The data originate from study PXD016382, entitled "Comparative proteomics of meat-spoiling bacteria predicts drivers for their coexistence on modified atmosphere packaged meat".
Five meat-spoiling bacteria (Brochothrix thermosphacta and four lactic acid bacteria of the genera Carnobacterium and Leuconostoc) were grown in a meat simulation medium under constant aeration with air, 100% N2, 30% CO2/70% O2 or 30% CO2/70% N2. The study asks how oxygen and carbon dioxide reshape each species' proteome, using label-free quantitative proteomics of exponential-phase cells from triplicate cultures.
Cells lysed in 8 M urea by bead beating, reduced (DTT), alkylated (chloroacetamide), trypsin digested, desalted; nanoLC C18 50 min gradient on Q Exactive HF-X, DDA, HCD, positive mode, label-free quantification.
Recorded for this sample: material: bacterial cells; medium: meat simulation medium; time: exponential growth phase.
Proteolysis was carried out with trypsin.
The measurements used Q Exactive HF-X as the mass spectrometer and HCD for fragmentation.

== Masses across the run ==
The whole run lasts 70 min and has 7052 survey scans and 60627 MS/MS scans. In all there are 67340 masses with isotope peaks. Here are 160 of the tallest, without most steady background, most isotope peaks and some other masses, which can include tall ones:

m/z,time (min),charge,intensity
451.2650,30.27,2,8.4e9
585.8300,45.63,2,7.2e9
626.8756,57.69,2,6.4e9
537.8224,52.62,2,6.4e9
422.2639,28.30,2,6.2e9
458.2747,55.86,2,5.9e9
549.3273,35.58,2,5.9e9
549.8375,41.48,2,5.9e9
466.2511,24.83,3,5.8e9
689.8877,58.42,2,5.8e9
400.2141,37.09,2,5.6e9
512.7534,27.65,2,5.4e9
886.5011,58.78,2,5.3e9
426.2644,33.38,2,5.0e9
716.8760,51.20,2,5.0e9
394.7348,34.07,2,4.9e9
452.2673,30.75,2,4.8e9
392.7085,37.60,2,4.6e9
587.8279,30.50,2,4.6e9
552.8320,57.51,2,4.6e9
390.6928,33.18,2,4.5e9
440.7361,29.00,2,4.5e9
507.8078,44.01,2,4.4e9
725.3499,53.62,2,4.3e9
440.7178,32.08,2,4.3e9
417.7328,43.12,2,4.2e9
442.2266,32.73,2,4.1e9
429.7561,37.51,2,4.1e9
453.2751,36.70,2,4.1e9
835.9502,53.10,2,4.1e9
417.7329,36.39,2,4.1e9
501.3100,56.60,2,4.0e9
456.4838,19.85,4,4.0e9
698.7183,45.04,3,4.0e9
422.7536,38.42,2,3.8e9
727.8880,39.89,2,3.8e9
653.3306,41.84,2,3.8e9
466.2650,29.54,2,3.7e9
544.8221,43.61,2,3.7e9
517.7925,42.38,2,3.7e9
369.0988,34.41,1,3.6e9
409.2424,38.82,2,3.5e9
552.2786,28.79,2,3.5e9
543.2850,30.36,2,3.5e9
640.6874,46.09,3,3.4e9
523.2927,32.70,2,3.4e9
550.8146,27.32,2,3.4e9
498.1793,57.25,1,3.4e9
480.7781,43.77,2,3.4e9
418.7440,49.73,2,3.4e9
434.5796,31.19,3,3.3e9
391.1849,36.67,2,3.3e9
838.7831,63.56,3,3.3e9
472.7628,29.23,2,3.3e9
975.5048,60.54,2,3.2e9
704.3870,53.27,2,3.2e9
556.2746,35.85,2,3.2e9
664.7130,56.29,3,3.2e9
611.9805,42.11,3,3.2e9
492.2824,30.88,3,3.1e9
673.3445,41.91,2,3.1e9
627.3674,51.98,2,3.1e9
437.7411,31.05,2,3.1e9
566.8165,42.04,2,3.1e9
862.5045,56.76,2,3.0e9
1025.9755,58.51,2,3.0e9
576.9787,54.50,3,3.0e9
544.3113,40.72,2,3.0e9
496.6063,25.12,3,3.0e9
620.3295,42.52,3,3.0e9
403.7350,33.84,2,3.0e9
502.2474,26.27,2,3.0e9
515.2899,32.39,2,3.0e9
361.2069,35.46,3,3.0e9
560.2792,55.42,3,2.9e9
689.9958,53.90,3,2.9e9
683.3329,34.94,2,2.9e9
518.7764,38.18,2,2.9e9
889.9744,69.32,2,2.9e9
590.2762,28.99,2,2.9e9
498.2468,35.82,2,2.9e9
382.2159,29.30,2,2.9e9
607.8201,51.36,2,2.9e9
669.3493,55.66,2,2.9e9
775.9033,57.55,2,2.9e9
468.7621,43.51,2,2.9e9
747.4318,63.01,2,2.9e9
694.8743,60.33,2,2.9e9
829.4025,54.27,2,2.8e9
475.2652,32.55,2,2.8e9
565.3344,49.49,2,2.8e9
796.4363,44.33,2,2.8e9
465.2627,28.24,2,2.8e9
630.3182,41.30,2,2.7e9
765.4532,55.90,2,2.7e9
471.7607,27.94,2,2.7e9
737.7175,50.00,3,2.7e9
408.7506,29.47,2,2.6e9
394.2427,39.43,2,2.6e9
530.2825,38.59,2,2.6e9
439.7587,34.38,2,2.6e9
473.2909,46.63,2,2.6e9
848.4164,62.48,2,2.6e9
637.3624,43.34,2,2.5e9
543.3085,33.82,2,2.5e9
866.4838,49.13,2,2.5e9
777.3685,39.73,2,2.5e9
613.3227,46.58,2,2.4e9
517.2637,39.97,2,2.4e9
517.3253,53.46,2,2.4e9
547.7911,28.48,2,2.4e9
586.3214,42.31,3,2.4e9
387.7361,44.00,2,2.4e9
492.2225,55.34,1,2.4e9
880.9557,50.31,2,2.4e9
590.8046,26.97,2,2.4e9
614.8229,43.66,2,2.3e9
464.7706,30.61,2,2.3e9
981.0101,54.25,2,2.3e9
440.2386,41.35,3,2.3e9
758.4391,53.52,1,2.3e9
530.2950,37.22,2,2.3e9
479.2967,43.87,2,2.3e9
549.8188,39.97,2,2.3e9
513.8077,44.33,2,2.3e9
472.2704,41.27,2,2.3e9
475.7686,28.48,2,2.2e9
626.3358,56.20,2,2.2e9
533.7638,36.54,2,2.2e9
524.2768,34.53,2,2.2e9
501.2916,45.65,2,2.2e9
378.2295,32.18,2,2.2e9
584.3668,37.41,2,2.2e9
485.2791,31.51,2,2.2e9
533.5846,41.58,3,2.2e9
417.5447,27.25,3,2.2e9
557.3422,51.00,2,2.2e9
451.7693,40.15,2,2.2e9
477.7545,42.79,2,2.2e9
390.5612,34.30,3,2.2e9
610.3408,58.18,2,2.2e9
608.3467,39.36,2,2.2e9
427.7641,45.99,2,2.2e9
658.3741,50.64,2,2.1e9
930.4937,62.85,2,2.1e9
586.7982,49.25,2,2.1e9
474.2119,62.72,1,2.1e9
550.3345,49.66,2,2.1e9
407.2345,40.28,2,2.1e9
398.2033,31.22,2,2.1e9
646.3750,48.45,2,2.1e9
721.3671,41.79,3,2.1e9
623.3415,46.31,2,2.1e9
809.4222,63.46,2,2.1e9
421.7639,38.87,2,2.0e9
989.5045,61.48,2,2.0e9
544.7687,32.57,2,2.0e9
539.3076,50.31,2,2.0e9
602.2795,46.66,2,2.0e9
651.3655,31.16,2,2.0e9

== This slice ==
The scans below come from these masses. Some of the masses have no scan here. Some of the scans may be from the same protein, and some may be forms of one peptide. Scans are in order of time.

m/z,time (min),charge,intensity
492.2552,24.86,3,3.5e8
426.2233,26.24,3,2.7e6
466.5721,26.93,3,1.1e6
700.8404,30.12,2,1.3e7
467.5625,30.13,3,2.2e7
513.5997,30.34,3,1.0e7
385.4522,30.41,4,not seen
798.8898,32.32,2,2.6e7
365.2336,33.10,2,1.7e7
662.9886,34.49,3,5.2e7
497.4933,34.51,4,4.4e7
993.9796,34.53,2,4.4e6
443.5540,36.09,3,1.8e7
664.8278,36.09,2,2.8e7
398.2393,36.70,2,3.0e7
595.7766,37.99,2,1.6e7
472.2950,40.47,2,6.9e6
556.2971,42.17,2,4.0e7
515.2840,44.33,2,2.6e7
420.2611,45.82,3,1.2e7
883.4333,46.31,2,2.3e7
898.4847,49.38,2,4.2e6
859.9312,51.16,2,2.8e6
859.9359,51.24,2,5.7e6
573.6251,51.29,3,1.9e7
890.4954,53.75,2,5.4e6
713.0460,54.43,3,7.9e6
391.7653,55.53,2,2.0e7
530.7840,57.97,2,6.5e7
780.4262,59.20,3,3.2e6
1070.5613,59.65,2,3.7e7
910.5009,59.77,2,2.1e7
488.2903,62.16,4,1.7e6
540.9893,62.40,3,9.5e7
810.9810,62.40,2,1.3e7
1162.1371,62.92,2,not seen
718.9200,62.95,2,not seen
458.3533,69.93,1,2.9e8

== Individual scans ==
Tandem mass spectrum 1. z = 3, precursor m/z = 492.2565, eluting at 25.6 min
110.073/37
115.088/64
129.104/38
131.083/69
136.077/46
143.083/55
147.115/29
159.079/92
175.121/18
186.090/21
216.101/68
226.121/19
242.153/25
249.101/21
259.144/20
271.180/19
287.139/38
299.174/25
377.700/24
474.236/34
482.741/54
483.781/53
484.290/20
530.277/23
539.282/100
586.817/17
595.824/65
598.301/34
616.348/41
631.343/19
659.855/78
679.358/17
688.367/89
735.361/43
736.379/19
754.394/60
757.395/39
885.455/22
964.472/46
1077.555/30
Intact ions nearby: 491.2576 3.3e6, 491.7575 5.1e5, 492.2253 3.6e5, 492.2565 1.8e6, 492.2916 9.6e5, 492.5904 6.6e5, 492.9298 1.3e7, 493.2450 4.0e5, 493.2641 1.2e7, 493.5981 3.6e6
Peptide call: unidentified

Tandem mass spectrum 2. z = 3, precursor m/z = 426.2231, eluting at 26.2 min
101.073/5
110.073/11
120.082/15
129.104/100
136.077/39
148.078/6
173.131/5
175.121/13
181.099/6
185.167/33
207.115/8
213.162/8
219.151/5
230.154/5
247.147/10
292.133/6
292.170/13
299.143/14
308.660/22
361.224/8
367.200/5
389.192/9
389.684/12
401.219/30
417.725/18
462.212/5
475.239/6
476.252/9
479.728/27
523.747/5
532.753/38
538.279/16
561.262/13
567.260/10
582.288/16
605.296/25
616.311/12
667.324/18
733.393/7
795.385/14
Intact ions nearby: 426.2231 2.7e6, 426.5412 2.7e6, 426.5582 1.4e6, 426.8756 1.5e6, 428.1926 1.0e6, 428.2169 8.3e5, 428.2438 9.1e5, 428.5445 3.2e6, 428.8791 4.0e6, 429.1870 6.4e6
Peptide call: LVDDTKEDVSR
Posterior probability: 99%
Protein: DNA gyrase subunit A (gyrA, A0AB35FYR5)
Explained peaks: 175.121 is y1, 185.167 is a2, 213.162 is b2, 361.224 is y3, 367.200 is y6²⁺, 417.725 is y7²⁺, 475.239 is y8²⁺, 476.252 is y4, 523.747 is y9-H2O²⁺, 532.753 is y9²⁺, 582.288 is y10²⁺, 605.296 is y5, 733.393 is y6

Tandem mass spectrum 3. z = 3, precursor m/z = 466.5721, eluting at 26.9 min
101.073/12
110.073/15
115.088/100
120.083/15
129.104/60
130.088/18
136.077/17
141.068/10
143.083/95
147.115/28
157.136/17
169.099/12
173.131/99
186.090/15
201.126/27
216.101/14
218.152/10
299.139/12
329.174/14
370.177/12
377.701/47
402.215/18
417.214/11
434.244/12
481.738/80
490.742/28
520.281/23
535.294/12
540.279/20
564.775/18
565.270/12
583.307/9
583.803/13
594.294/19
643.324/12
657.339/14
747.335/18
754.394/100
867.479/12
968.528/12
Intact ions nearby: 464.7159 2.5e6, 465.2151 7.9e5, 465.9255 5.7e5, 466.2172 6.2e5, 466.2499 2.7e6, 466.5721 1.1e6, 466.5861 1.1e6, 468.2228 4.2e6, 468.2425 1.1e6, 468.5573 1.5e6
Peptide call: GYEVPEYGRQAK as its M+1 isotope
Posterior probability: 30%
Protein: DNA gyrase subunit A (gyrA, A0AB35FYR5), if the peptide is right
Explained peaks: 129.104 is y1-H2O, 130.088 is y1-NH3, 136.077 is imm(Y), 147.115 is y1, 201.126 is y2-NH3, 218.152 is y2, 417.214 is y7-H2O²⁺

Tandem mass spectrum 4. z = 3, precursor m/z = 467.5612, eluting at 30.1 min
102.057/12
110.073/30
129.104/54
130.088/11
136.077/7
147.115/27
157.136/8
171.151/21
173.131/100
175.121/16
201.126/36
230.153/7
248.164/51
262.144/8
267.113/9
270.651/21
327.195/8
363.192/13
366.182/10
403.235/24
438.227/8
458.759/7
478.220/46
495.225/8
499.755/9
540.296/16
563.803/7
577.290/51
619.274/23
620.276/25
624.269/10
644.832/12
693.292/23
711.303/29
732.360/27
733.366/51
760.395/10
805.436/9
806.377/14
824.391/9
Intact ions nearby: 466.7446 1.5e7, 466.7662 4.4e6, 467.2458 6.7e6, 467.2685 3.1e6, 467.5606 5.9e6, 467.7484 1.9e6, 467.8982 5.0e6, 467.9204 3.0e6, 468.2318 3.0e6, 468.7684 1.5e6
Peptide call: VEHEESLVDDTK
Posterior probability: 99%
Protein: DNA gyrase subunit A (gyrA, A0AB35FYR5)
Explained peaks: 102.057 is imm(E), 110.073 is imm(H), 129.104 is y1-H2O, 130.088 is y1-NH3, 147.115 is y1, 201.126 is a2, 230.153 is y2-H2O, 248.164 is y2, 267.113 is EH internal, 363.192 is y3, 366.182 is b3, 478.220 is y4, 495.225 is b4, 577.290 is y5, 624.269 is b5, 693.292 is b6-H2O, 711.303 is b6, 806.377 is b7-H2O, 824.391 is b7

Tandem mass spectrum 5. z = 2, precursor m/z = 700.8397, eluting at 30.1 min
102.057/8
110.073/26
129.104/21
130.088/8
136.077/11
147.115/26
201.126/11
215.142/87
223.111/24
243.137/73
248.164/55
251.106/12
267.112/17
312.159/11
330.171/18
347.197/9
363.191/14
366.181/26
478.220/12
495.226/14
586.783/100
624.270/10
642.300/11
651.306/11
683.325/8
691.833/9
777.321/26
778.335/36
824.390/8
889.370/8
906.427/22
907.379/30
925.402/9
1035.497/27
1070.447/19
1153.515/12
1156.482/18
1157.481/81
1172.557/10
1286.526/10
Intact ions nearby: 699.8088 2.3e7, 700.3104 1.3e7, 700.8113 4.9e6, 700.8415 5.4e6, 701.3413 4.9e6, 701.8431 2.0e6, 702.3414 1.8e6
The same neutral mass as scan 4, in a different charge state and at about the same time. Recurring here: scan 4's b3, b4, b5, b7, y1, y2, y3 and y4.
Peptide call: VEHEESLVDDTK
Posterior probability: 99%
Protein: DNA gyrase subunit A (gyrA, A0AB35FYR5)
Explained peaks: 102.057 is imm(E), 110.073 is imm(H), 129.104 is y1-H2O, 130.088 is y1-NH3, 147.115 is y1, 201.126 is a2, 248.164 is y2, 267.112 is EH internal, 312.159 is ESL-H2O internal, 330.171 is ESL internal, 363.191 is y3, 366.181 is b3, 478.220 is y4, 495.226 is b4, 586.783 is y10²⁺, 624.270 is b5, 642.300 is y11-H2O²⁺, 651.306 is y11²⁺, 691.833 is precursor-H2O²⁺, 824.390 is b7, 1035.497 is y9, 1153.515 is b10, 1172.557 is y10

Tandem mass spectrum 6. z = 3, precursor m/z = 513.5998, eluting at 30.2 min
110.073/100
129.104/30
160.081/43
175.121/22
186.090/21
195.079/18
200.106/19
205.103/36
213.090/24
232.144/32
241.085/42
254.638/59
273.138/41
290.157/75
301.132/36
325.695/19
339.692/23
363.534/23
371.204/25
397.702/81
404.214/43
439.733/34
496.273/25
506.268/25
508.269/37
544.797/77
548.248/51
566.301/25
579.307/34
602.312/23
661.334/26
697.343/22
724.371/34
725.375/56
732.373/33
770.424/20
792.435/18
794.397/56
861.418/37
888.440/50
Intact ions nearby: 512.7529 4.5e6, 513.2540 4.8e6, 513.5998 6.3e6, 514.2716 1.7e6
Peptide call: RVDHAVEALSNDGR
Posterior probability: 99%
Protein: BMP family ABC transporter substrate-binding protein (KII88_01925, A0AB35FXU1)
Explained peaks: 110.073 is imm(H), 175.121 is y1, 232.144 is y2, 254.638 is b4²⁺, 290.157 is b5²⁺, 339.692 is b6²⁺, 404.214 is b7²⁺, 439.733 is b8²⁺, 496.273 is b9²⁺, 508.269 is b4, 548.248 is y5, 579.307 is b5, 661.334 is y6, 732.373 is y7, 861.418 is y8

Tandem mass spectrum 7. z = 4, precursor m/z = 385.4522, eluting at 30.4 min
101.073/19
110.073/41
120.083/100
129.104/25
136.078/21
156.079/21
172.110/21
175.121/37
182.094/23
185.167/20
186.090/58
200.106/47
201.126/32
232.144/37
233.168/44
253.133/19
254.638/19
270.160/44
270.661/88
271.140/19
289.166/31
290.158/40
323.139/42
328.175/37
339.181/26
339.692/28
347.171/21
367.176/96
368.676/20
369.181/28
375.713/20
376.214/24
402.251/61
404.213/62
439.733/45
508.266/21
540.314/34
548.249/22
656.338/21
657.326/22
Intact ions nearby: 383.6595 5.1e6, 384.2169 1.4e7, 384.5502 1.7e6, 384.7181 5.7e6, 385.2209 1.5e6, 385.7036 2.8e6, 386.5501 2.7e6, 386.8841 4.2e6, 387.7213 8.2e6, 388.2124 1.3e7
Same neutral mass as scan 6, in a different charge state and at about the same time. Shared peaks include scan 6's b4²⁺, b5²⁺, b6²⁺, b7²⁺, b8²⁺, y1, y2 and y5.
Peptide call: RVDHAVEALSNDGR
Posterior probability: 99%
Protein: BMP family ABC transporter substrate-binding protein (KII88_01925, A0AB35FXU1)
Explained peaks: 110.073 is imm(H), 120.083 is b2-NH3²⁺, 175.121 is y1, 232.144 is y2, 254.638 is b4²⁺, 290.158 is b5²⁺, 339.692 is b6²⁺, 347.171 is y3, 404.213 is b7²⁺, 439.733 is b8²⁺, 508.266 is b4, 548.249 is y5

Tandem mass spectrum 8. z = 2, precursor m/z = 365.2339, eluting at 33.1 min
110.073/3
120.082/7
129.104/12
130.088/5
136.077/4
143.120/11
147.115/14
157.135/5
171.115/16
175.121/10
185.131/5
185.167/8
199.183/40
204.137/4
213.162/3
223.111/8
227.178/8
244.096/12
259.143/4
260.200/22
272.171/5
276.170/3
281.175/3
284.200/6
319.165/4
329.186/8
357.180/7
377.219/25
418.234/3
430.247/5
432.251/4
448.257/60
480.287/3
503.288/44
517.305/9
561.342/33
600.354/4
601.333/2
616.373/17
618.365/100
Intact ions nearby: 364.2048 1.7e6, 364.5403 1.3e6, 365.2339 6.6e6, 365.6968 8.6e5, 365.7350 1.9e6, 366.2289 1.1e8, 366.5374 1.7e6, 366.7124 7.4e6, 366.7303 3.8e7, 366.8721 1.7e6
Peptide call: IIAGDIK
Posterior probability: 99%
Protein: BMP family ABC transporter substrate-binding protein (KII88_01925, A0AB35FXU1)
Explained peaks: 129.104 is y1-H2O, 130.088 is y1-NH3, 147.115 is y1, 199.183 is a2, 227.178 is b2, 244.096 is AGD internal, 260.200 is y2, 357.180 is IAGD internal, 432.251 is y4, 503.288 is y5, 616.373 is y6

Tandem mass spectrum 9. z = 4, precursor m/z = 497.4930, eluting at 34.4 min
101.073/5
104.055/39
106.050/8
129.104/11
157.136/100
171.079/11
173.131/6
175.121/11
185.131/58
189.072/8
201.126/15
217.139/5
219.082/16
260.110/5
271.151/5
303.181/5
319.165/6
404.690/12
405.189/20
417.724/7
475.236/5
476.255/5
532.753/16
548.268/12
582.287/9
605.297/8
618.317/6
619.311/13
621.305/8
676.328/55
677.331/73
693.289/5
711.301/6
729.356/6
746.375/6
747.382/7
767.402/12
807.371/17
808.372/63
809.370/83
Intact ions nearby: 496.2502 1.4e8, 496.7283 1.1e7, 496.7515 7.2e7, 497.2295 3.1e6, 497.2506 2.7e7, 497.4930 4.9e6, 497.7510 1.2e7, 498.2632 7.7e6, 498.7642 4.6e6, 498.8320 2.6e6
Relative to scan 2, this peptide measures about 710.30 Da heavier. Recurring here: scan 2's y1, y4, y5, y7²⁺, y8²⁺, y9²⁺ and y10²⁺.
Peptide call: VEHEESLVDDTKEDVSR
Posterior probability: 90%
Protein: DNA gyrase subunit A (gyrA, A0AB35FYR5)
Explained peaks: 175.121 is y1, 201.126 is a2, 417.724 is y7²⁺, 475.236 is y8²⁺, 476.255 is y4, 532.753 is y9²⁺, 582.287 is y10²⁺, 605.297 is y5, 693.289 is b6-H2O, 711.301 is b6

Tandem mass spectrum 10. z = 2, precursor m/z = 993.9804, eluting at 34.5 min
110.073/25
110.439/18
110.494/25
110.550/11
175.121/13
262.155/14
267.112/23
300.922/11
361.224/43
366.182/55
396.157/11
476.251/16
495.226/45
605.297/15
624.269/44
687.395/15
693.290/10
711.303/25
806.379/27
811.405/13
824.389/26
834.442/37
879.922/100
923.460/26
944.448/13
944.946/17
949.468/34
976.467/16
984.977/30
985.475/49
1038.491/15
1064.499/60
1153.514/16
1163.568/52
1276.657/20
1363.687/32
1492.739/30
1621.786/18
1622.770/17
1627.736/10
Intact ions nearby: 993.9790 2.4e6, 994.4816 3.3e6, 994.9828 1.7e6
The same neutral mass as scan 9, in a different charge state and at about the same time. The peaks in common include that scan's b6, y1, y4 and y5.
Peptide call: VEHEESLVDDTKEDVSR
Posterior probability: 99%
Protein: DNA gyrase subunit A (gyrA, A0AB35FYR5)
Explained peaks: 110.073 is imm(H), 175.121 is y1, 262.155 is y2, 267.112 is EH internal, 361.224 is y3, 366.182 is b3, 396.157 is EHE internal, 476.251 is y4, 495.226 is b4, 605.297 is y5, 624.269 is b5, 693.290 is b6-H2O, 711.303 is b6, 806.379 is b7-H2O, 824.389 is b7, 834.442 is y7, 879.922 is y15²⁺, 923.460 is b8, 944.448 is y16²⁺, 944.946 is y16²⁺ M+1, 949.468 is y8, 984.977 is precursor-H2O²⁺, 985.475 is precursor-H2O²⁺ M+1, 1038.491 is b9, 1064.499 is y9, 1153.514 is b10, 1163.568 is y10, 1276.657 is y11, 1363.687 is y12, 1492.739 is y13, 1621.786 is y14

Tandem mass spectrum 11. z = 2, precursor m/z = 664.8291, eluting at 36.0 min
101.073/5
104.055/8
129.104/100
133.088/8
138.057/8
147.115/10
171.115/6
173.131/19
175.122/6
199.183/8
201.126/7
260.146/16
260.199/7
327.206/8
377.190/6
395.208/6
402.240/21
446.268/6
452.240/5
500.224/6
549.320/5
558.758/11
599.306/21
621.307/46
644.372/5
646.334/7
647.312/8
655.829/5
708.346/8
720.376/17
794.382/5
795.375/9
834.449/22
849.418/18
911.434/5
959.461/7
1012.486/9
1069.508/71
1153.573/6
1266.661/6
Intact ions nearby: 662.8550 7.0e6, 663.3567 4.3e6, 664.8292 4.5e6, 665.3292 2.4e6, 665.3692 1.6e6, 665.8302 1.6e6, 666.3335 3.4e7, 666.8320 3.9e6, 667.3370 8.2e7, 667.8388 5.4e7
Peptide call: MKGYEVPEYGR
Posterior probability: 99%
Protein: DNA gyrase subunit A (gyrA, A0AB35FYR5)
Explained peaks: 104.055 is imm(M), 175.122 is y1, 260.146 is b2, 395.208 is y3, 599.306 is y10²⁺, 621.307 is y5, 708.346 is b6, 720.376 is y6, 849.418 is y7, 1012.486 is y8, 1069.508 is y9

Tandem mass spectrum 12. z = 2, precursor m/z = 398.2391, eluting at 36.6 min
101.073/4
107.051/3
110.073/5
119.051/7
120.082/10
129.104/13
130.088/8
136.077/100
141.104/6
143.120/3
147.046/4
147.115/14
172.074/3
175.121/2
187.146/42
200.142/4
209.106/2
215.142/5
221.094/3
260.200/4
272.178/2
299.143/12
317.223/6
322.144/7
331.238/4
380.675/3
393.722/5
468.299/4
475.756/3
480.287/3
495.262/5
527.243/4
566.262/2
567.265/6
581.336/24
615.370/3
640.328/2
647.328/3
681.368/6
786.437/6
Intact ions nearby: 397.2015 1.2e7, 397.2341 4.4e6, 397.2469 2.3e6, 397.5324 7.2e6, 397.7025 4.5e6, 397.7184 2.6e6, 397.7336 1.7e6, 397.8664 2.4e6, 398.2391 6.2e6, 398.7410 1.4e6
Peptide call: TITYGLK
Posterior probability: 98%
Protein: BMP family ABC transporter substrate-binding protein (KII88_01925, A0AB35FXU1)
Explained peaks: 129.104 is y1-H2O, 130.088 is y1-NH3, 136.077 is imm(Y), 147.115 is y1, 187.146 is a2, 215.142 is b2, 221.094 is YG internal, 260.200 is y2, 317.223 is y3, 322.144 is TYG internal, 480.287 is y4, 581.336 is y5

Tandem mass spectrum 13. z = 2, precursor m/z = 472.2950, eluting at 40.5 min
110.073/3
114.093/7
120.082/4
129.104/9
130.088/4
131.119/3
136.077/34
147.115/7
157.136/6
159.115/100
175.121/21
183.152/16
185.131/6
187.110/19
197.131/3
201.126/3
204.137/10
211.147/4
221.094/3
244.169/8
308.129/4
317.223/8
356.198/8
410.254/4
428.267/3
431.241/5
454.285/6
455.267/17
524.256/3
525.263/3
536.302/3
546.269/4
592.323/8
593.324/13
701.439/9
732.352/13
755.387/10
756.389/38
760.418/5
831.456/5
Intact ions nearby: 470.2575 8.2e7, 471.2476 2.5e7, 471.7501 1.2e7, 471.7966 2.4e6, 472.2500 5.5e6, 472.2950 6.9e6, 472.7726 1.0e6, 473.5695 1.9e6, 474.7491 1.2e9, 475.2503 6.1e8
Peptide call: not identified

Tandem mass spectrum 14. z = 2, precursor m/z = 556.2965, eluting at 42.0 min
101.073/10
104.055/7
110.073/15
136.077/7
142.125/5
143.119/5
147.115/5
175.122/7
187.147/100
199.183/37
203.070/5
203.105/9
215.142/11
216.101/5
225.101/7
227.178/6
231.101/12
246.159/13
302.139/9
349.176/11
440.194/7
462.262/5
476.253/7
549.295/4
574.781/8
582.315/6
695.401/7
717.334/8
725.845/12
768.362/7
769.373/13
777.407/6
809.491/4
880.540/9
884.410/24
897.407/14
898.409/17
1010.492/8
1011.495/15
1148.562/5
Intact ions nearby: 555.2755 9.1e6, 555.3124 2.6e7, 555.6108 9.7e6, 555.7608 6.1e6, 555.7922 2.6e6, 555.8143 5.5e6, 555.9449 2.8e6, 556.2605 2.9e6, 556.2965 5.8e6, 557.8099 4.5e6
Peptide call: LIDGYSLSDK as its M+1 isotope
Posterior probability: 95%
Protein: DNA gyrase subunit A (gyrA, A0AB35FYR5)
Explained peaks: 136.077 is imm(Y), 147.115 is y1, 199.183 is a2, 227.178 is b2, 349.176 is y3, 462.262 is y4, 549.295 is y5, 884.410 is y8

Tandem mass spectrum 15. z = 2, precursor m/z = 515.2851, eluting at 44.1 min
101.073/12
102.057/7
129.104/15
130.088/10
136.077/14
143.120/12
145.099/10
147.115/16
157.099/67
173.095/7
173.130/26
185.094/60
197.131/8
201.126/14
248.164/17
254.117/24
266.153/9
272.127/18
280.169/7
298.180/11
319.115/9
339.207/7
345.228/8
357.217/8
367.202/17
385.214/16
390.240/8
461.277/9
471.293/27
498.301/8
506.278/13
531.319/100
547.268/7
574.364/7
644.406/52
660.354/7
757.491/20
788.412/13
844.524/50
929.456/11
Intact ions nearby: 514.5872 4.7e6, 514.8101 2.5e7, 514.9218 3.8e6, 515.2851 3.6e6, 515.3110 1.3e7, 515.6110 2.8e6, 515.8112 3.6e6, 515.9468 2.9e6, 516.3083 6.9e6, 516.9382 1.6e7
Peptide call: AGVAATDPSIK
Posterior probability: 35%
Competing matches: QLQEWGLR (25%)
Protein: BMP family ABC transporter substrate-binding protein (KII88_01925, A0AB35FXU1), if the peptide is right
Explained peaks for the leading candidate: 101.073 is a2, 129.104 is y1-H2O, 130.088 is y1-NH3, 147.115 is y1, 506.278 is precursor-H2O²⁺, 660.354 is y6

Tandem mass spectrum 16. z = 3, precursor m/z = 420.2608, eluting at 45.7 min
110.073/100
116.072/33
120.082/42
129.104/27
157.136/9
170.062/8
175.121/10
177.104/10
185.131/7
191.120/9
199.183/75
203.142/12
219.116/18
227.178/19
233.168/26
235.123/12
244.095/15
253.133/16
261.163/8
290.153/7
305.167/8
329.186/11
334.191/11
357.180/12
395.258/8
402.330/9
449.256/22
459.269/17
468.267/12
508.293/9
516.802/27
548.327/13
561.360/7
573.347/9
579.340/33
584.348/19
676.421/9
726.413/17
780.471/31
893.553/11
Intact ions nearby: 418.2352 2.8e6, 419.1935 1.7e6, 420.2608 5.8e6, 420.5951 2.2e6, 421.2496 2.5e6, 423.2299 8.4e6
Peptide call: IIAGDIKVPVHP
Posterior probability: 99%
Protein: BMP family ABC transporter substrate-binding protein (KII88_01925, A0AB35FXU1)
Explained peaks: 110.073 is imm(H), 116.072 is y1, 157.136 is IA-CO internal, 185.131 is IA internal, 199.183 is a2, 227.178 is b2, 235.123 is y2-H2O, 244.095 is AGD internal, 253.133 is y2, 334.191 is y3-H2O, 357.180 is IAGD internal, 395.258 is y7²⁺, 449.256 is y4, 508.293 is y10-NH3²⁺, 516.802 is y10²⁺, 548.327 is y5, 573.347 is y11²⁺, 676.421 is y6

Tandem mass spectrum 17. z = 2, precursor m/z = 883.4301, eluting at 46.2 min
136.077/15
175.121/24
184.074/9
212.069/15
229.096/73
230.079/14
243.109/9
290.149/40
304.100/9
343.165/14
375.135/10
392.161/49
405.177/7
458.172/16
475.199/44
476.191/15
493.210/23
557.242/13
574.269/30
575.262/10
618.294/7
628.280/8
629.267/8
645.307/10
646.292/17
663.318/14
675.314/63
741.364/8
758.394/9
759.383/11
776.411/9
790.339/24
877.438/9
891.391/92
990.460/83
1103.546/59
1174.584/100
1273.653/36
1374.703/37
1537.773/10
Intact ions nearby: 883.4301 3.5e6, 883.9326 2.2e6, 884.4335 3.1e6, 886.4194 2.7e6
Peptide call: NNYTVALVTDGGGVDDR
Posterior probability: 99%
Protein: BMP family ABC transporter substrate-binding protein (KII88_01925, A0AB35FXU1)
Explained peaks: 136.077 is imm(Y), 175.121 is y1, 212.069 is b2-NH3, 229.096 is b2, 230.079 is DGG internal, 290.149 is y2, 375.135 is b3-NH3, 392.161 is b3, 405.177 is y3, 475.199 is b4-H2O, 493.210 is b4, 574.269 is b5-H2O, 618.294 is y6, 645.307 is b6-H2O, 646.292 is b6-NH3, 663.318 is b6, 675.314 is y7, 758.394 is b7-H2O, 759.383 is b7-NH3, 790.339 is y8, 891.391 is y9, 990.460 is y10, 1103.546 is y11, 1174.584 is y12, 1273.653 is y13, 1374.703 is y14, 1537.773 is y15

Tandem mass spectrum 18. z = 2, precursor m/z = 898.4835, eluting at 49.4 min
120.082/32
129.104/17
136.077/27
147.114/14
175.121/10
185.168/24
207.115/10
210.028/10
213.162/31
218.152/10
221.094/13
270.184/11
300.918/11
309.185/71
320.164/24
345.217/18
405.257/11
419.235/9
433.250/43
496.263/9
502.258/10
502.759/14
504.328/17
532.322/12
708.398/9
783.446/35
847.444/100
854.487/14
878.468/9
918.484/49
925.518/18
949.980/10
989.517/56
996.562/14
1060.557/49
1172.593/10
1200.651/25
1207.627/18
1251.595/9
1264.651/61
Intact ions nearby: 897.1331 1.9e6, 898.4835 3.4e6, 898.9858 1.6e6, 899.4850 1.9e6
Peptide call: LVYGVGFAAAPAM(ox)NTVAK
Posterior probability: 99%
Protein: BMP family ABC transporter substrate-binding protein (KII88_01925, A0AB35FXU1)
Explained peaks: 120.082 is imm(F), 129.104 is y1-H2O, 136.077 is imm(Y), 147.114 is y1, 185.168 is a2, 213.162 is b2, 218.152 is y2, 221.094 is YG internal, 320.164 is VYG internal, 405.257 is a4, 419.235 is VYGV internal, 433.250 is b4, 532.322 is b5, 783.446 is y8-CH4SO, 847.444 is y8, 854.487 is y9-CH4SO, 918.484 is y9, 925.518 is y10-CH4SO, 989.517 is y10, 996.562 is y11-CH4SO, 1060.557 is y11, 1200.651 is y13-CH4SO, 1207.627 is y12, 1264.651 is b13

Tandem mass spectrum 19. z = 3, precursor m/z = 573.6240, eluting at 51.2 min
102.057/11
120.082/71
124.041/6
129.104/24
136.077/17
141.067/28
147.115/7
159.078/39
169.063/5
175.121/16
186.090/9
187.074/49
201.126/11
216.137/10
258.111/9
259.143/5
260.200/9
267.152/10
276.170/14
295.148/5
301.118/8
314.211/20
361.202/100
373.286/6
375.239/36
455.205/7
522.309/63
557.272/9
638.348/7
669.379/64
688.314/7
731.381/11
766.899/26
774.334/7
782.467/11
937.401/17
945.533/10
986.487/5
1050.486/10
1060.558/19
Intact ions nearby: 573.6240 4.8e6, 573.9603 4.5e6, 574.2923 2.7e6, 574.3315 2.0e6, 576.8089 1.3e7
Peptide call: GEAGESKDYLFFVTR
Posterior probability: 99%
Protein: DNA gyrase subunit A (gyrA, A0AB35FYR5)
Explained peaks: 102.057 is imm(E), 120.082 is imm(F), 136.077 is imm(Y), 159.078 is a2, 169.063 is b2-H2O, 175.121 is y1, 187.074 is b2, 201.126 is VT internal, 216.137 is SK internal, 258.111 is b3, 259.143 is y2-NH3, 267.152 is FF-CO internal, 276.170 is y2, 295.148 is FF internal, 375.239 is y3, 522.309 is y4, 638.348 is y10²⁺, 669.379 is y5, 731.381 is y12²⁺, 766.899 is y13²⁺, 774.334 is b8, 782.467 is y6, 937.401 is b9, 945.533 is y7, 1050.486 is b10, 1060.558 is y8

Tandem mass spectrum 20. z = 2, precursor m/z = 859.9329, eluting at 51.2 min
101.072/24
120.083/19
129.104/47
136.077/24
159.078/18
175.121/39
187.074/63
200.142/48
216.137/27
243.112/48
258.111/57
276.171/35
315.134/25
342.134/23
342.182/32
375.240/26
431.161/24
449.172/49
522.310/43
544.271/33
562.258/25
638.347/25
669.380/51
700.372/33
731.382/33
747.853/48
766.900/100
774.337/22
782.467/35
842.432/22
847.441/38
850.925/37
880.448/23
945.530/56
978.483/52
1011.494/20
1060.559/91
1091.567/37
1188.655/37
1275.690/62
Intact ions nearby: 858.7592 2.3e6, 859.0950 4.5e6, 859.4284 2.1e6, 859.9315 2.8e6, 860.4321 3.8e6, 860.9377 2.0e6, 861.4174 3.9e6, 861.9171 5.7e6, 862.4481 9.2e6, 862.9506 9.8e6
Same neutral mass as scan 19, at another charge and at about the same time. Shared peaks include that scan's y4, y5, y6, y7, y8, y10²⁺, y12²⁺ and y13²⁺.
Peptide call: GEAGESKDYLFFVTR
Posterior probability: 99%
Protein: DNA gyrase subunit A (gyrA, A0AB35FYR5)
Explained peaks: 120.083 is imm(F), 136.077 is imm(Y), 159.078 is a2, 175.121 is y1, 187.074 is b2, 216.137 is SK internal, 258.111 is b3, 276.171 is y2, 315.134 is b4, 375.240 is y3, 522.310 is y4, 638.347 is y10²⁺, 669.380 is y5, 731.382 is y12²⁺, 766.900 is y13²⁺, 774.337 is b8, 782.467 is y6, 850.925 is precursor-H2O²⁺, 945.530 is y7, 1060.559 is y8, 1188.655 is y9, 1275.690 is y10

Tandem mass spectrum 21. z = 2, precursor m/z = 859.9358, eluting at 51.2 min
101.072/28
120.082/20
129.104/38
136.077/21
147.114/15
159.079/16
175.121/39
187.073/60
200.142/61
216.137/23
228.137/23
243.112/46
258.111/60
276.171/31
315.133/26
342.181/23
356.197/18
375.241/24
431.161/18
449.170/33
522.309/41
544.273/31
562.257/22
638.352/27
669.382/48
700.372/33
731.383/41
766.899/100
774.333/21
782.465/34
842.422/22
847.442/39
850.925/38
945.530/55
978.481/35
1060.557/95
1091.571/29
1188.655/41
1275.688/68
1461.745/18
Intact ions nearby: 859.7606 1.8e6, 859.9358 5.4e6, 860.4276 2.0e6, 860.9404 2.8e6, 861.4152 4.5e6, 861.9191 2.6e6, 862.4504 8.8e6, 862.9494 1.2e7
Same precursor as scan 20 and at about the same time. Shared peaks include that scan's y6, y7, y8, y9, y10, y10²⁺, y12²⁺ and y13²⁺.
Peptide call: GEAGESKDYLFFVTR
Posterior probability: 99%
Protein: DNA gyrase subunit A (gyrA, A0AB35FYR5)
Explained peaks: 120.082 is imm(F), 136.077 is imm(Y), 159.079 is a2, 175.121 is y1, 187.073 is b2, 216.137 is SK internal, 258.111 is b3, 276.171 is y2, 315.133 is b4, 375.241 is y3, 522.309 is y4, 638.352 is y10²⁺, 669.382 is y5, 731.383 is y12²⁺, 766.899 is y13²⁺, 774.333 is b8, 782.465 is y6, 850.925 is precursor-H2O²⁺, 945.530 is y7, 1060.557 is y8, 1188.655 is y9, 1275.688 is y10, 1461.745 is y12

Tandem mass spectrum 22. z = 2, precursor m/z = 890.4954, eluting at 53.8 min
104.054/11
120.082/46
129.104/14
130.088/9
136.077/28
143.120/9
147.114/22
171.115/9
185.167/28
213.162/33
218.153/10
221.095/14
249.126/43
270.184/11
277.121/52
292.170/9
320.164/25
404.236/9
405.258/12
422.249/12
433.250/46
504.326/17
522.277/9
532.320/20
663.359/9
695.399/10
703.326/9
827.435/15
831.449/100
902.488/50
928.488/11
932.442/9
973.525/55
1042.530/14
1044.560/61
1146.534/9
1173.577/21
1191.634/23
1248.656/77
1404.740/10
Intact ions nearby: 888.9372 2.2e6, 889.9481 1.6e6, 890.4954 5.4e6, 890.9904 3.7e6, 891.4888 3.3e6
Compared with scan 18, the neutral mass is about 15.98 Da lighter. Recurring here: that scan's b2, b4, b5, y1 and y2. Shifted by that mass: that scan's b13 to 1248.656, y8 to 831.449, y9 to 902.488, y10 to 973.525, y11 to 1044.560.
Peptide call: LVYGVGFAAAPAMNTVAK
Posterior probability: 90%
Protein: BMP family ABC transporter substrate-binding protein (KII88_01925, A0AB35FXU1)
Explained peaks: 104.054 is imm(M), 120.082 is imm(F), 129.104 is y1-H2O, 130.088 is y1-NH3, 136.077 is imm(Y), 143.120 is VA-CO internal, 147.114 is y1, 171.115 is VA internal, 185.167 is a2, 213.162 is b2, 218.153 is y2, 221.095 is YG internal, 320.164 is VYG internal, 405.258 is a4, 433.250 is b4, 504.326 is a5, 532.320 is b5, 663.359 is y6, 831.449 is y8, 902.488 is y9, 973.525 is y10, 1044.560 is y11, 1191.634 is y12, 1248.656 is b13, 1404.740 is y15

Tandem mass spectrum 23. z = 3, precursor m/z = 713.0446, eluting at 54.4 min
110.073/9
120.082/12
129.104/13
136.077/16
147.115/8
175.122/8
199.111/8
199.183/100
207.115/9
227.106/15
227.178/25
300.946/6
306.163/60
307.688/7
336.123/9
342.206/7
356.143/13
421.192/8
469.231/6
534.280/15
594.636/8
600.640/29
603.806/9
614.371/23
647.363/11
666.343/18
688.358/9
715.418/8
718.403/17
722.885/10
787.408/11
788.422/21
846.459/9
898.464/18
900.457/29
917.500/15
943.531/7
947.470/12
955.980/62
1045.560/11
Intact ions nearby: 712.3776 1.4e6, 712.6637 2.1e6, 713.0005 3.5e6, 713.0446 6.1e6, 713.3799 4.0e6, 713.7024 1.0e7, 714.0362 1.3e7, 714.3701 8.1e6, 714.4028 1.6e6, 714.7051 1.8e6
Peptide call: LIDGYSLSDKQAQAILDMR
Posterior probability: 99%
Protein: DNA gyrase subunit A (gyrA, A0AB35FYR5)
Explained peaks: 136.077 is imm(Y), 175.122 is y1, 199.183 is a2, 227.178 is b2, 306.163 is y2, 336.123 is DGY internal, 342.206 is b3, 421.192 is y3, 534.280 is y4, 647.363 is y5, 688.358 is y12²⁺, 718.403 is y6, 788.422 is y14²⁺, 846.459 is y7, 898.464 is y16²⁺, 917.500 is y8, 947.470 is y17-NH3²⁺, 955.980 is y17²⁺, 1045.560 is y9

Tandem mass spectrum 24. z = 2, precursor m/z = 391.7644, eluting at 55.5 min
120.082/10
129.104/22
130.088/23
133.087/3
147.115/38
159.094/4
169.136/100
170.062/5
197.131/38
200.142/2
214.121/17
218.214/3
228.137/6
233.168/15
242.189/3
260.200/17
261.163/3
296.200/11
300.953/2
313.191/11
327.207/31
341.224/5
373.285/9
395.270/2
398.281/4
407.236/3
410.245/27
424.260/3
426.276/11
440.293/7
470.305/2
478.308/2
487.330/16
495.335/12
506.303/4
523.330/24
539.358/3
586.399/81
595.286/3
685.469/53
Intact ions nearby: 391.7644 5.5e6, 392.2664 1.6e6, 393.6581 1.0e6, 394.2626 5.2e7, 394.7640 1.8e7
Peptide call: PVVNLLK
Posterior probability: 99%
Protein: DNA gyrase subunit A (gyrA, A0AB35FYR5)
Explained peaks: 129.104 is y1-H2O, 130.088 is y1-NH3, 147.115 is y1, 169.136 is a2, 197.131 is b2, 200.142 is NL-CO internal, 214.121 is VN internal, 228.137 is NL internal, 242.189 is y2-H2O, 260.200 is y2, 296.200 is b3, 313.191 is VVN internal, 327.207 is VNL internal, 341.224 is NLL internal, 373.285 is y3, 410.245 is b4, 426.276 is VVNL internal, 440.293 is VNLL internal, 470.305 is y4-NH3, 487.330 is y4, 495.335 is a5, 506.303 is b5-NH3, 523.330 is b5, 586.399 is y5, 685.469 is y6

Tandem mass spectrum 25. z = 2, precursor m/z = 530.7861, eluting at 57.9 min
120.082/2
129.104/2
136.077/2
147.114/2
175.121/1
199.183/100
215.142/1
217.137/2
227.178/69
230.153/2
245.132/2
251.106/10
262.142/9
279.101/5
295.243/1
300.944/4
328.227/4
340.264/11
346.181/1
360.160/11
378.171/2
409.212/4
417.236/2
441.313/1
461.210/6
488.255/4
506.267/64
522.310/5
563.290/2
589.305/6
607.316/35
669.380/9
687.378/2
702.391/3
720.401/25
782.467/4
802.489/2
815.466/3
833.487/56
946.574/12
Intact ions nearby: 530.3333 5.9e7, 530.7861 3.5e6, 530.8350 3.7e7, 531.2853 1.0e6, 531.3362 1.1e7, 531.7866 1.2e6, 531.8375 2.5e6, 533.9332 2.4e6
Compared with scan 19, the neutral mass is about 658.29 Da lighter. Shared peaks include that scan's y1, y4, y5 and y6. Shifted by that mass: scan 19's b9 to 279.101 (b2 here).
Peptide call: DYLFFVTR
Posterior probability: 90%
Protein: DNA gyrase subunit A (gyrA, A0AB35FYR5)
Explained peaks: 120.082 is imm(F), 136.077 is imm(Y), 175.121 is y1, 251.106 is a2, 279.101 is b2, 522.310 is y4, 669.380 is y5, 782.467 is y6
Looks chimeric with: ILLITPFDK (2+, m/z 530.33): 147.114 is y1, 227.178 is b2, 262.142 is y2, 340.264 is b3, 409.212 is y3, 506.267 is y4, 607.316 is y5, 720.401 is y6, 833.487 is y7, 946.574 is y8

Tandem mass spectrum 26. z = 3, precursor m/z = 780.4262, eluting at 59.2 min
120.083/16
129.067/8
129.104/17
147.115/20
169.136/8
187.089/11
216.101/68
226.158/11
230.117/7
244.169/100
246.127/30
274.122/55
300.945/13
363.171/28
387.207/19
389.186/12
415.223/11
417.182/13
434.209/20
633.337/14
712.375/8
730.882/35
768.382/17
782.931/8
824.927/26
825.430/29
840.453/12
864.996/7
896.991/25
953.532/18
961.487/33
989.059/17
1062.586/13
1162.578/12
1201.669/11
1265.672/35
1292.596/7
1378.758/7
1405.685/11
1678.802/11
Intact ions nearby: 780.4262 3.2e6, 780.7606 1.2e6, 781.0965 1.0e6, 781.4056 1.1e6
Peptide call: TNFAIIDSVIPDKNVASLM(ox)FK
Posterior probability: 99%
Protein: BMP family ABC transporter substrate-binding protein (KII88_01925, A0AB35FXU1)
Explained peaks: 120.083 is imm(F), 129.104 is y1-H2O, 147.115 is y1, 216.101 is b2, 363.171 is b3, 415.223 is IDSV internal, 417.182 is b4-NH3, 434.209 is b4, 633.337 is y11²⁺, 712.375 is y6, 782.931 is y14²⁺, 840.453 is y15²⁺, 864.996 is y16-CH4SO²⁺, 896.991 is y16²⁺, 953.532 is y17²⁺, 989.059 is y18²⁺, 1062.586 is y19²⁺, 1201.669 is y11-CH4SO, 1265.672 is y11, 1378.758 is y12

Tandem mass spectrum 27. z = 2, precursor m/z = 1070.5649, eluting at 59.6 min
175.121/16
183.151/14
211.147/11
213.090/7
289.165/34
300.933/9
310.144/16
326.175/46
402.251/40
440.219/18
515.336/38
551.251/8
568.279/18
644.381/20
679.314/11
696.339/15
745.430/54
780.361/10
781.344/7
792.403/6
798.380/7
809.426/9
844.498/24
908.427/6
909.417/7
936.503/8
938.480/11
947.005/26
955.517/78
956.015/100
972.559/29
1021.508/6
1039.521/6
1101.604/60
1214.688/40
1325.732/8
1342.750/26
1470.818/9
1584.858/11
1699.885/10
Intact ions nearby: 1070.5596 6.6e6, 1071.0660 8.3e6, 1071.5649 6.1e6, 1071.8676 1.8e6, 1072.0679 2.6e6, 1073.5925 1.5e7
Peptide call: ETPLDNQQIEQVTELLNR
Posterior probability: 99%
Protein: DNA gyrase subunit A (gyrA, A0AB35FYR5)
Explained peaks: 175.121 is y1, 183.151 is PL-CO internal, 211.147 is PL internal, 213.090 is b2-H2O, 289.165 is y2, 310.144 is b3-H2O, 326.175 is PLD internal, 402.251 is y3, 440.219 is PLDN internal, 515.336 is y4, 568.279 is PLDNQ internal, 644.381 is y5, 696.339 is PLDNQQ internal, 745.430 is y6, 780.361 is b7-H2O, 781.344 is b7-NH3, 798.380 is b7, 844.498 is y7, 908.427 is b8-H2O, 947.005 is y16-NH3²⁺, 955.517 is y16²⁺, 956.015 is y16²⁺ M+1, 972.559 is y8, 1021.508 is b9-H2O, 1039.521 is b9, 1101.604 is y9, 1214.688 is y10, 1325.732 is y11-NH3, 1342.750 is y11, 1470.818 is y12, 1584.858 is y13, 1699.885 is y14

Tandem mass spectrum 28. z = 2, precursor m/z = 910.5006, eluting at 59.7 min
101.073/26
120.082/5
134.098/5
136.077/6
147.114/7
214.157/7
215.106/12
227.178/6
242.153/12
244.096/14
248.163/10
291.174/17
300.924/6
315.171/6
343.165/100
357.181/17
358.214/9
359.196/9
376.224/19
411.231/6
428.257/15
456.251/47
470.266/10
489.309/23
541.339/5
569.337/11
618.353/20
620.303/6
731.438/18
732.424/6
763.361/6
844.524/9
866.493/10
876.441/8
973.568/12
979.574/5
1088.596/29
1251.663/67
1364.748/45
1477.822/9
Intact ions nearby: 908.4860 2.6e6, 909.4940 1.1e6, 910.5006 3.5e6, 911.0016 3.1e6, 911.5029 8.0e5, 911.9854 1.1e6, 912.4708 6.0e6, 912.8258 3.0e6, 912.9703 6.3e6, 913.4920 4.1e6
Peptide call: VDQIIYDELLEIQTK
Posterior probability: 99%
Protein: DNA gyrase subunit A (gyrA, A0AB35FYR5)
Explained peaks: 101.073 is imm(Q), 136.077 is imm(Y), 147.114 is y1, 214.157 is QI-CO internal, 215.106 is b2, 227.178 is II internal, 242.153 is QI internal, 244.096 is DQ internal, 248.163 is y2, 315.171 is a3, 343.165 is b3, 357.181 is DQI internal, 358.214 is y3-H2O, 359.196 is y3-NH3, 376.224 is y3, 428.257 is a4, 456.251 is b4, 470.266 is DQII internal, 489.309 is y4, 541.339 is a5, 569.337 is b5, 618.353 is y5, 731.438 is y6, 844.524 is y7, 973.568 is y8, 1088.596 is y9, 1251.663 is y10, 1364.748 is y11, 1477.822 is y12

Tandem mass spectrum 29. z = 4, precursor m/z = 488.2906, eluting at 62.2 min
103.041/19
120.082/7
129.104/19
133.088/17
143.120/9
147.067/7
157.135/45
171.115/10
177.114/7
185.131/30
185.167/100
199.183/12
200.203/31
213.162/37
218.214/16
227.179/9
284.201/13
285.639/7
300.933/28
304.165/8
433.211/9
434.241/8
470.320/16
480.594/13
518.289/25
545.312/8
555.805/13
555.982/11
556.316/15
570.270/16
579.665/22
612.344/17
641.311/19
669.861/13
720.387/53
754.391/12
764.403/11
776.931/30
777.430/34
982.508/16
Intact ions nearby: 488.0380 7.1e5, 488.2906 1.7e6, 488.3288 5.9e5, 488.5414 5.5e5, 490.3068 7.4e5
Peptide call: LVALITDLKDILAHEER as its M+1 isotope
Posterior probability: 99%
Protein: DNA gyrase subunit A (gyrA, A0AB35FYR5)
Explained peaks: 143.120 is VA-CO internal, 157.135 is AL-CO internal, 171.115 is VA internal, 185.131 is AL internal, 185.167 is a2, 199.183 is LI-CO internal, 213.162 is b2, 227.179 is LI internal, 284.201 is b3, 285.639 is y4²⁺, 304.165 is y2, 433.211 is y3, 434.241 is y7²⁺, 480.594 is y12³⁺, 518.289 is y13³⁺, 555.805 is y9²⁺, 555.982 is y14³⁺, 556.316 is y14³⁺ M+1, 570.270 is y4, 579.665 is y15³⁺, 612.344 is y10²⁺, 641.311 is y5, 669.861 is y11²⁺, 720.387 is y12²⁺, 754.391 is y6, 776.931 is y13²⁺, 777.430 is y13²⁺ M+1, 982.508 is y8

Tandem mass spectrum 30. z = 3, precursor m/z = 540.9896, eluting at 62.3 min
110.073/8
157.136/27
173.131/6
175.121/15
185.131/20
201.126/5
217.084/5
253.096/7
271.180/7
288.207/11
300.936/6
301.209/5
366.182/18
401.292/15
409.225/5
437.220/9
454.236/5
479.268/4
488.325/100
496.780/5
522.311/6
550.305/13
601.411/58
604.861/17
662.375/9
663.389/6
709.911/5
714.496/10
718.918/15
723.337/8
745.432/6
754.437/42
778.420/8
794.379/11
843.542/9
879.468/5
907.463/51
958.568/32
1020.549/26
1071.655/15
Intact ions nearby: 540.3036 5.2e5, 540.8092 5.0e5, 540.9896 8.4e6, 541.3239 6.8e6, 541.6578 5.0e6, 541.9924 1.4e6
Peptide call: IALDHIDEIISIIR
Posterior probability: 99%
Protein: DNA gyrase subunit A (gyrA, A0AB35FYR5)
Explained peaks: 110.073 is imm(H), 157.136 is a2, 173.131 is IS-CO internal, 175.121 is y1, 185.131 is b2, 201.126 is IS internal, 253.096 is DH internal, 271.180 is y2-NH3, 288.207 is y2, 301.209 is y5²⁺, 366.182 is LDH internal, 401.292 is y3, 437.220 is ALDH internal, 454.236 is b8²⁺, 479.268 is LDHI internal, 488.325 is y4, 522.311 is a5, 550.305 is b5, 601.411 is y5, 604.861 is y10²⁺, 662.375 is y11²⁺, 663.389 is b6, 709.911 is y12-H2O²⁺, 714.496 is y6, 718.918 is y12²⁺, 745.432 is y13-H2O²⁺, 754.437 is y13²⁺, 778.420 is b7, 843.542 is y7, 879.468 is a8, 907.463 is b8, 958.568 is y8, 1020.549 is b9, 1071.655 is y9

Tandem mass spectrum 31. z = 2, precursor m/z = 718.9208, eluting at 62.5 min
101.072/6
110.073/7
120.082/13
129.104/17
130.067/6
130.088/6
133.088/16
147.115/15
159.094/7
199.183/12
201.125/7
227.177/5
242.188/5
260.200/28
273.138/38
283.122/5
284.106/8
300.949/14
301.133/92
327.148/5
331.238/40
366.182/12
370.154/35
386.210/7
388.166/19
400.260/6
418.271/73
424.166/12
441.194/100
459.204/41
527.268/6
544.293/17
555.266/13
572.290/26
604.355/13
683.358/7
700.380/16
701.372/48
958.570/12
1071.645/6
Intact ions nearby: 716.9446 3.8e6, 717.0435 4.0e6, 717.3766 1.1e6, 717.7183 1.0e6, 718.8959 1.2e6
Peptide call: LDHIDEIISIIR
Posterior probability: 30%
Protein: DNA gyrase subunit A (gyrA, A0AB35FYR5), if the peptide is right
Explained peaks: 110.073 is imm(H), 201.125 is a2, 366.182 is b3, 958.570 is y8, 1071.645 is y9

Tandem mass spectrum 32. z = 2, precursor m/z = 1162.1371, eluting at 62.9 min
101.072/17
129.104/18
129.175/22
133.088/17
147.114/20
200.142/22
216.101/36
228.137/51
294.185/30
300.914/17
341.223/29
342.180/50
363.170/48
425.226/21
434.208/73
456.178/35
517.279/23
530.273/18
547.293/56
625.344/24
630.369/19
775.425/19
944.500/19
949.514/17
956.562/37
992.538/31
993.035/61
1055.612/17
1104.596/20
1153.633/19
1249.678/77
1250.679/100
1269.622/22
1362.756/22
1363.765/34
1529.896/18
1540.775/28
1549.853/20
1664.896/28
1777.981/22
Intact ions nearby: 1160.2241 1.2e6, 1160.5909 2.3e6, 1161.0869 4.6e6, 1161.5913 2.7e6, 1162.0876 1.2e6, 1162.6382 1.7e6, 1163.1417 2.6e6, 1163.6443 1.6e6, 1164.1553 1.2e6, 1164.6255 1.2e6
Relative to scan 26, the neutral mass is about 16.00 Da lighter. The peaks in common include scan 26's b2, b3, b4 and y1. Moved by the same mass: that scan's y11 to 1249.678, y12 to 1362.756.
Peptide call: TNFAIIDSVIPDKNVASLMFK
Posterior probability: 99%
Protein: BMP family ABC transporter substrate-binding protein (KII88_01925, A0AB35FXU1)
Explained peaks: 129.104 is y1-H2O, 147.114 is y1, 216.101 is b2, 294.185 is y2, 363.170 is b3, 425.226 is y3, 434.208 is b4, 547.293 is b5, 625.344 is y5, 1153.633 is b11-H2O, 1249.678 is y11, 1250.679 is y11 M+1, 1362.756 is y12, 1363.765 is y12 M+1

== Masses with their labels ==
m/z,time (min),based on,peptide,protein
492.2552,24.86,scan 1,unassigned,-
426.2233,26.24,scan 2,LVDDTKEDVSR,gyrA
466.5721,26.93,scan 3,GYEVPEYGRQAK as its M+1 isotope (only a guess),"gyrA, if the peptide is right"
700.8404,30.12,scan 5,VEHEESLVDDTK,gyrA
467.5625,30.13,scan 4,VEHEESLVDDTK,gyrA
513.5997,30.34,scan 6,RVDHAVEALSNDGR,BMP family ABC transporter substrate-binding protein (A0AB35FXU1)
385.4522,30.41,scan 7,RVDHAVEALSNDGR,BMP family ABC transporter substrate-binding protein (A0AB35FXU1)
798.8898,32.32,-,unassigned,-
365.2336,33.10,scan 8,IIAGDIK,BMP family ABC transporter substrate-binding protein (A0AB35FXU1)
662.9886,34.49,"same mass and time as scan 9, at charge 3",VEHEESLVDDTKEDVSR,gyrA
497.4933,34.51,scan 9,VEHEESLVDDTKEDVSR,gyrA
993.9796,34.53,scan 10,VEHEESLVDDTKEDVSR,gyrA
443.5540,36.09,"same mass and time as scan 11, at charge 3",MKGYEVPEYGR,gyrA
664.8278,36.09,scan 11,MKGYEVPEYGR,gyrA
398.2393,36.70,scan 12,TITYGLK,BMP family ABC transporter substrate-binding protein (A0AB35FXU1)
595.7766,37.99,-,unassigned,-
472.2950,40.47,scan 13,unassigned,-
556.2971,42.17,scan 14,LIDGYSLSDK as its M+1 isotope,gyrA
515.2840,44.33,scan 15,AGVAATDPSIK (only a guess),"BMP family ABC transporter substrate-binding protein (A0AB35FXU1), if the peptide is right"
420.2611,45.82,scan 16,IIAGDIKVPVHP,BMP family ABC transporter substrate-binding protein (A0AB35FXU1)
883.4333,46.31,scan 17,NNYTVALVTDGGGVDDR,BMP family ABC transporter substrate-binding protein (A0AB35FXU1)
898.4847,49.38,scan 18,LVYGVGFAAAPAM(ox)NTVAK,BMP family ABC transporter substrate-binding protein (A0AB35FXU1)
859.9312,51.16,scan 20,GEAGESKDYLFFVTR,gyrA
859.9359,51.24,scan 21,GEAGESKDYLFFVTR,gyrA
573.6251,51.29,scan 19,GEAGESKDYLFFVTR,gyrA
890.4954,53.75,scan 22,LVYGVGFAAAPAMNTVAK,BMP family ABC transporter substrate-binding protein (A0AB35FXU1)
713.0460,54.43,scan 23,LIDGYSLSDKQAQAILDMR,gyrA
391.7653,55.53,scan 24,PVVNLLK,gyrA
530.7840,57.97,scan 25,DYLFFVTR,gyrA
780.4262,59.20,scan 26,TNFAIIDSVIPDKNVASLM(ox)FK,BMP family ABC transporter substrate-binding protein (A0AB35FXU1)
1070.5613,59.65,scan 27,ETPLDNQQIEQVTELLNR,gyrA
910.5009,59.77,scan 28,VDQIIYDELLEIQTK,gyrA
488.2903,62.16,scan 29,LVALITDLKDILAHEER as its M+1 isotope,gyrA
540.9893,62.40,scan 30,IALDHIDEIISIIR,gyrA
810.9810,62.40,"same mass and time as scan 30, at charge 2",IALDHIDEIISIIR,gyrA
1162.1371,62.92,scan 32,TNFAIIDSVIPDKNVASLMFK,BMP family ABC transporter substrate-binding protein (A0AB35FXU1)
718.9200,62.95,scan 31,LDHIDEIISIIR (only a guess),"gyrA, if the peptide is right"
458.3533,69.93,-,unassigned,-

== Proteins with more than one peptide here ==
- Scans 2, 4, 5, 9, 10, 11, 14, 19, 20, 21, 23, 24, 25, 27, 28, 29 and 30: 13 peptides of DNA gyrase subunit A (gyrA, A0AB35FYR5). These scans cover residues 385-398, 410-428, 447-478, 569-579, 585-591, 606-620 and 808-842 of its 851 residues. Scans 3 and 31 may belong here too.
- Scans 6, 7, 8, 12, 16, 17, 18, 22, 26 and 32: 7 peptides of BMP family ABC transporter substrate-binding protein (KII88_01925, A0AB35FXU1). These scans cover residues 36-52, 103-120, 125-145, 289-302, 311-317 and 343-354 of its 354 residues. Scan 15 may belong here too.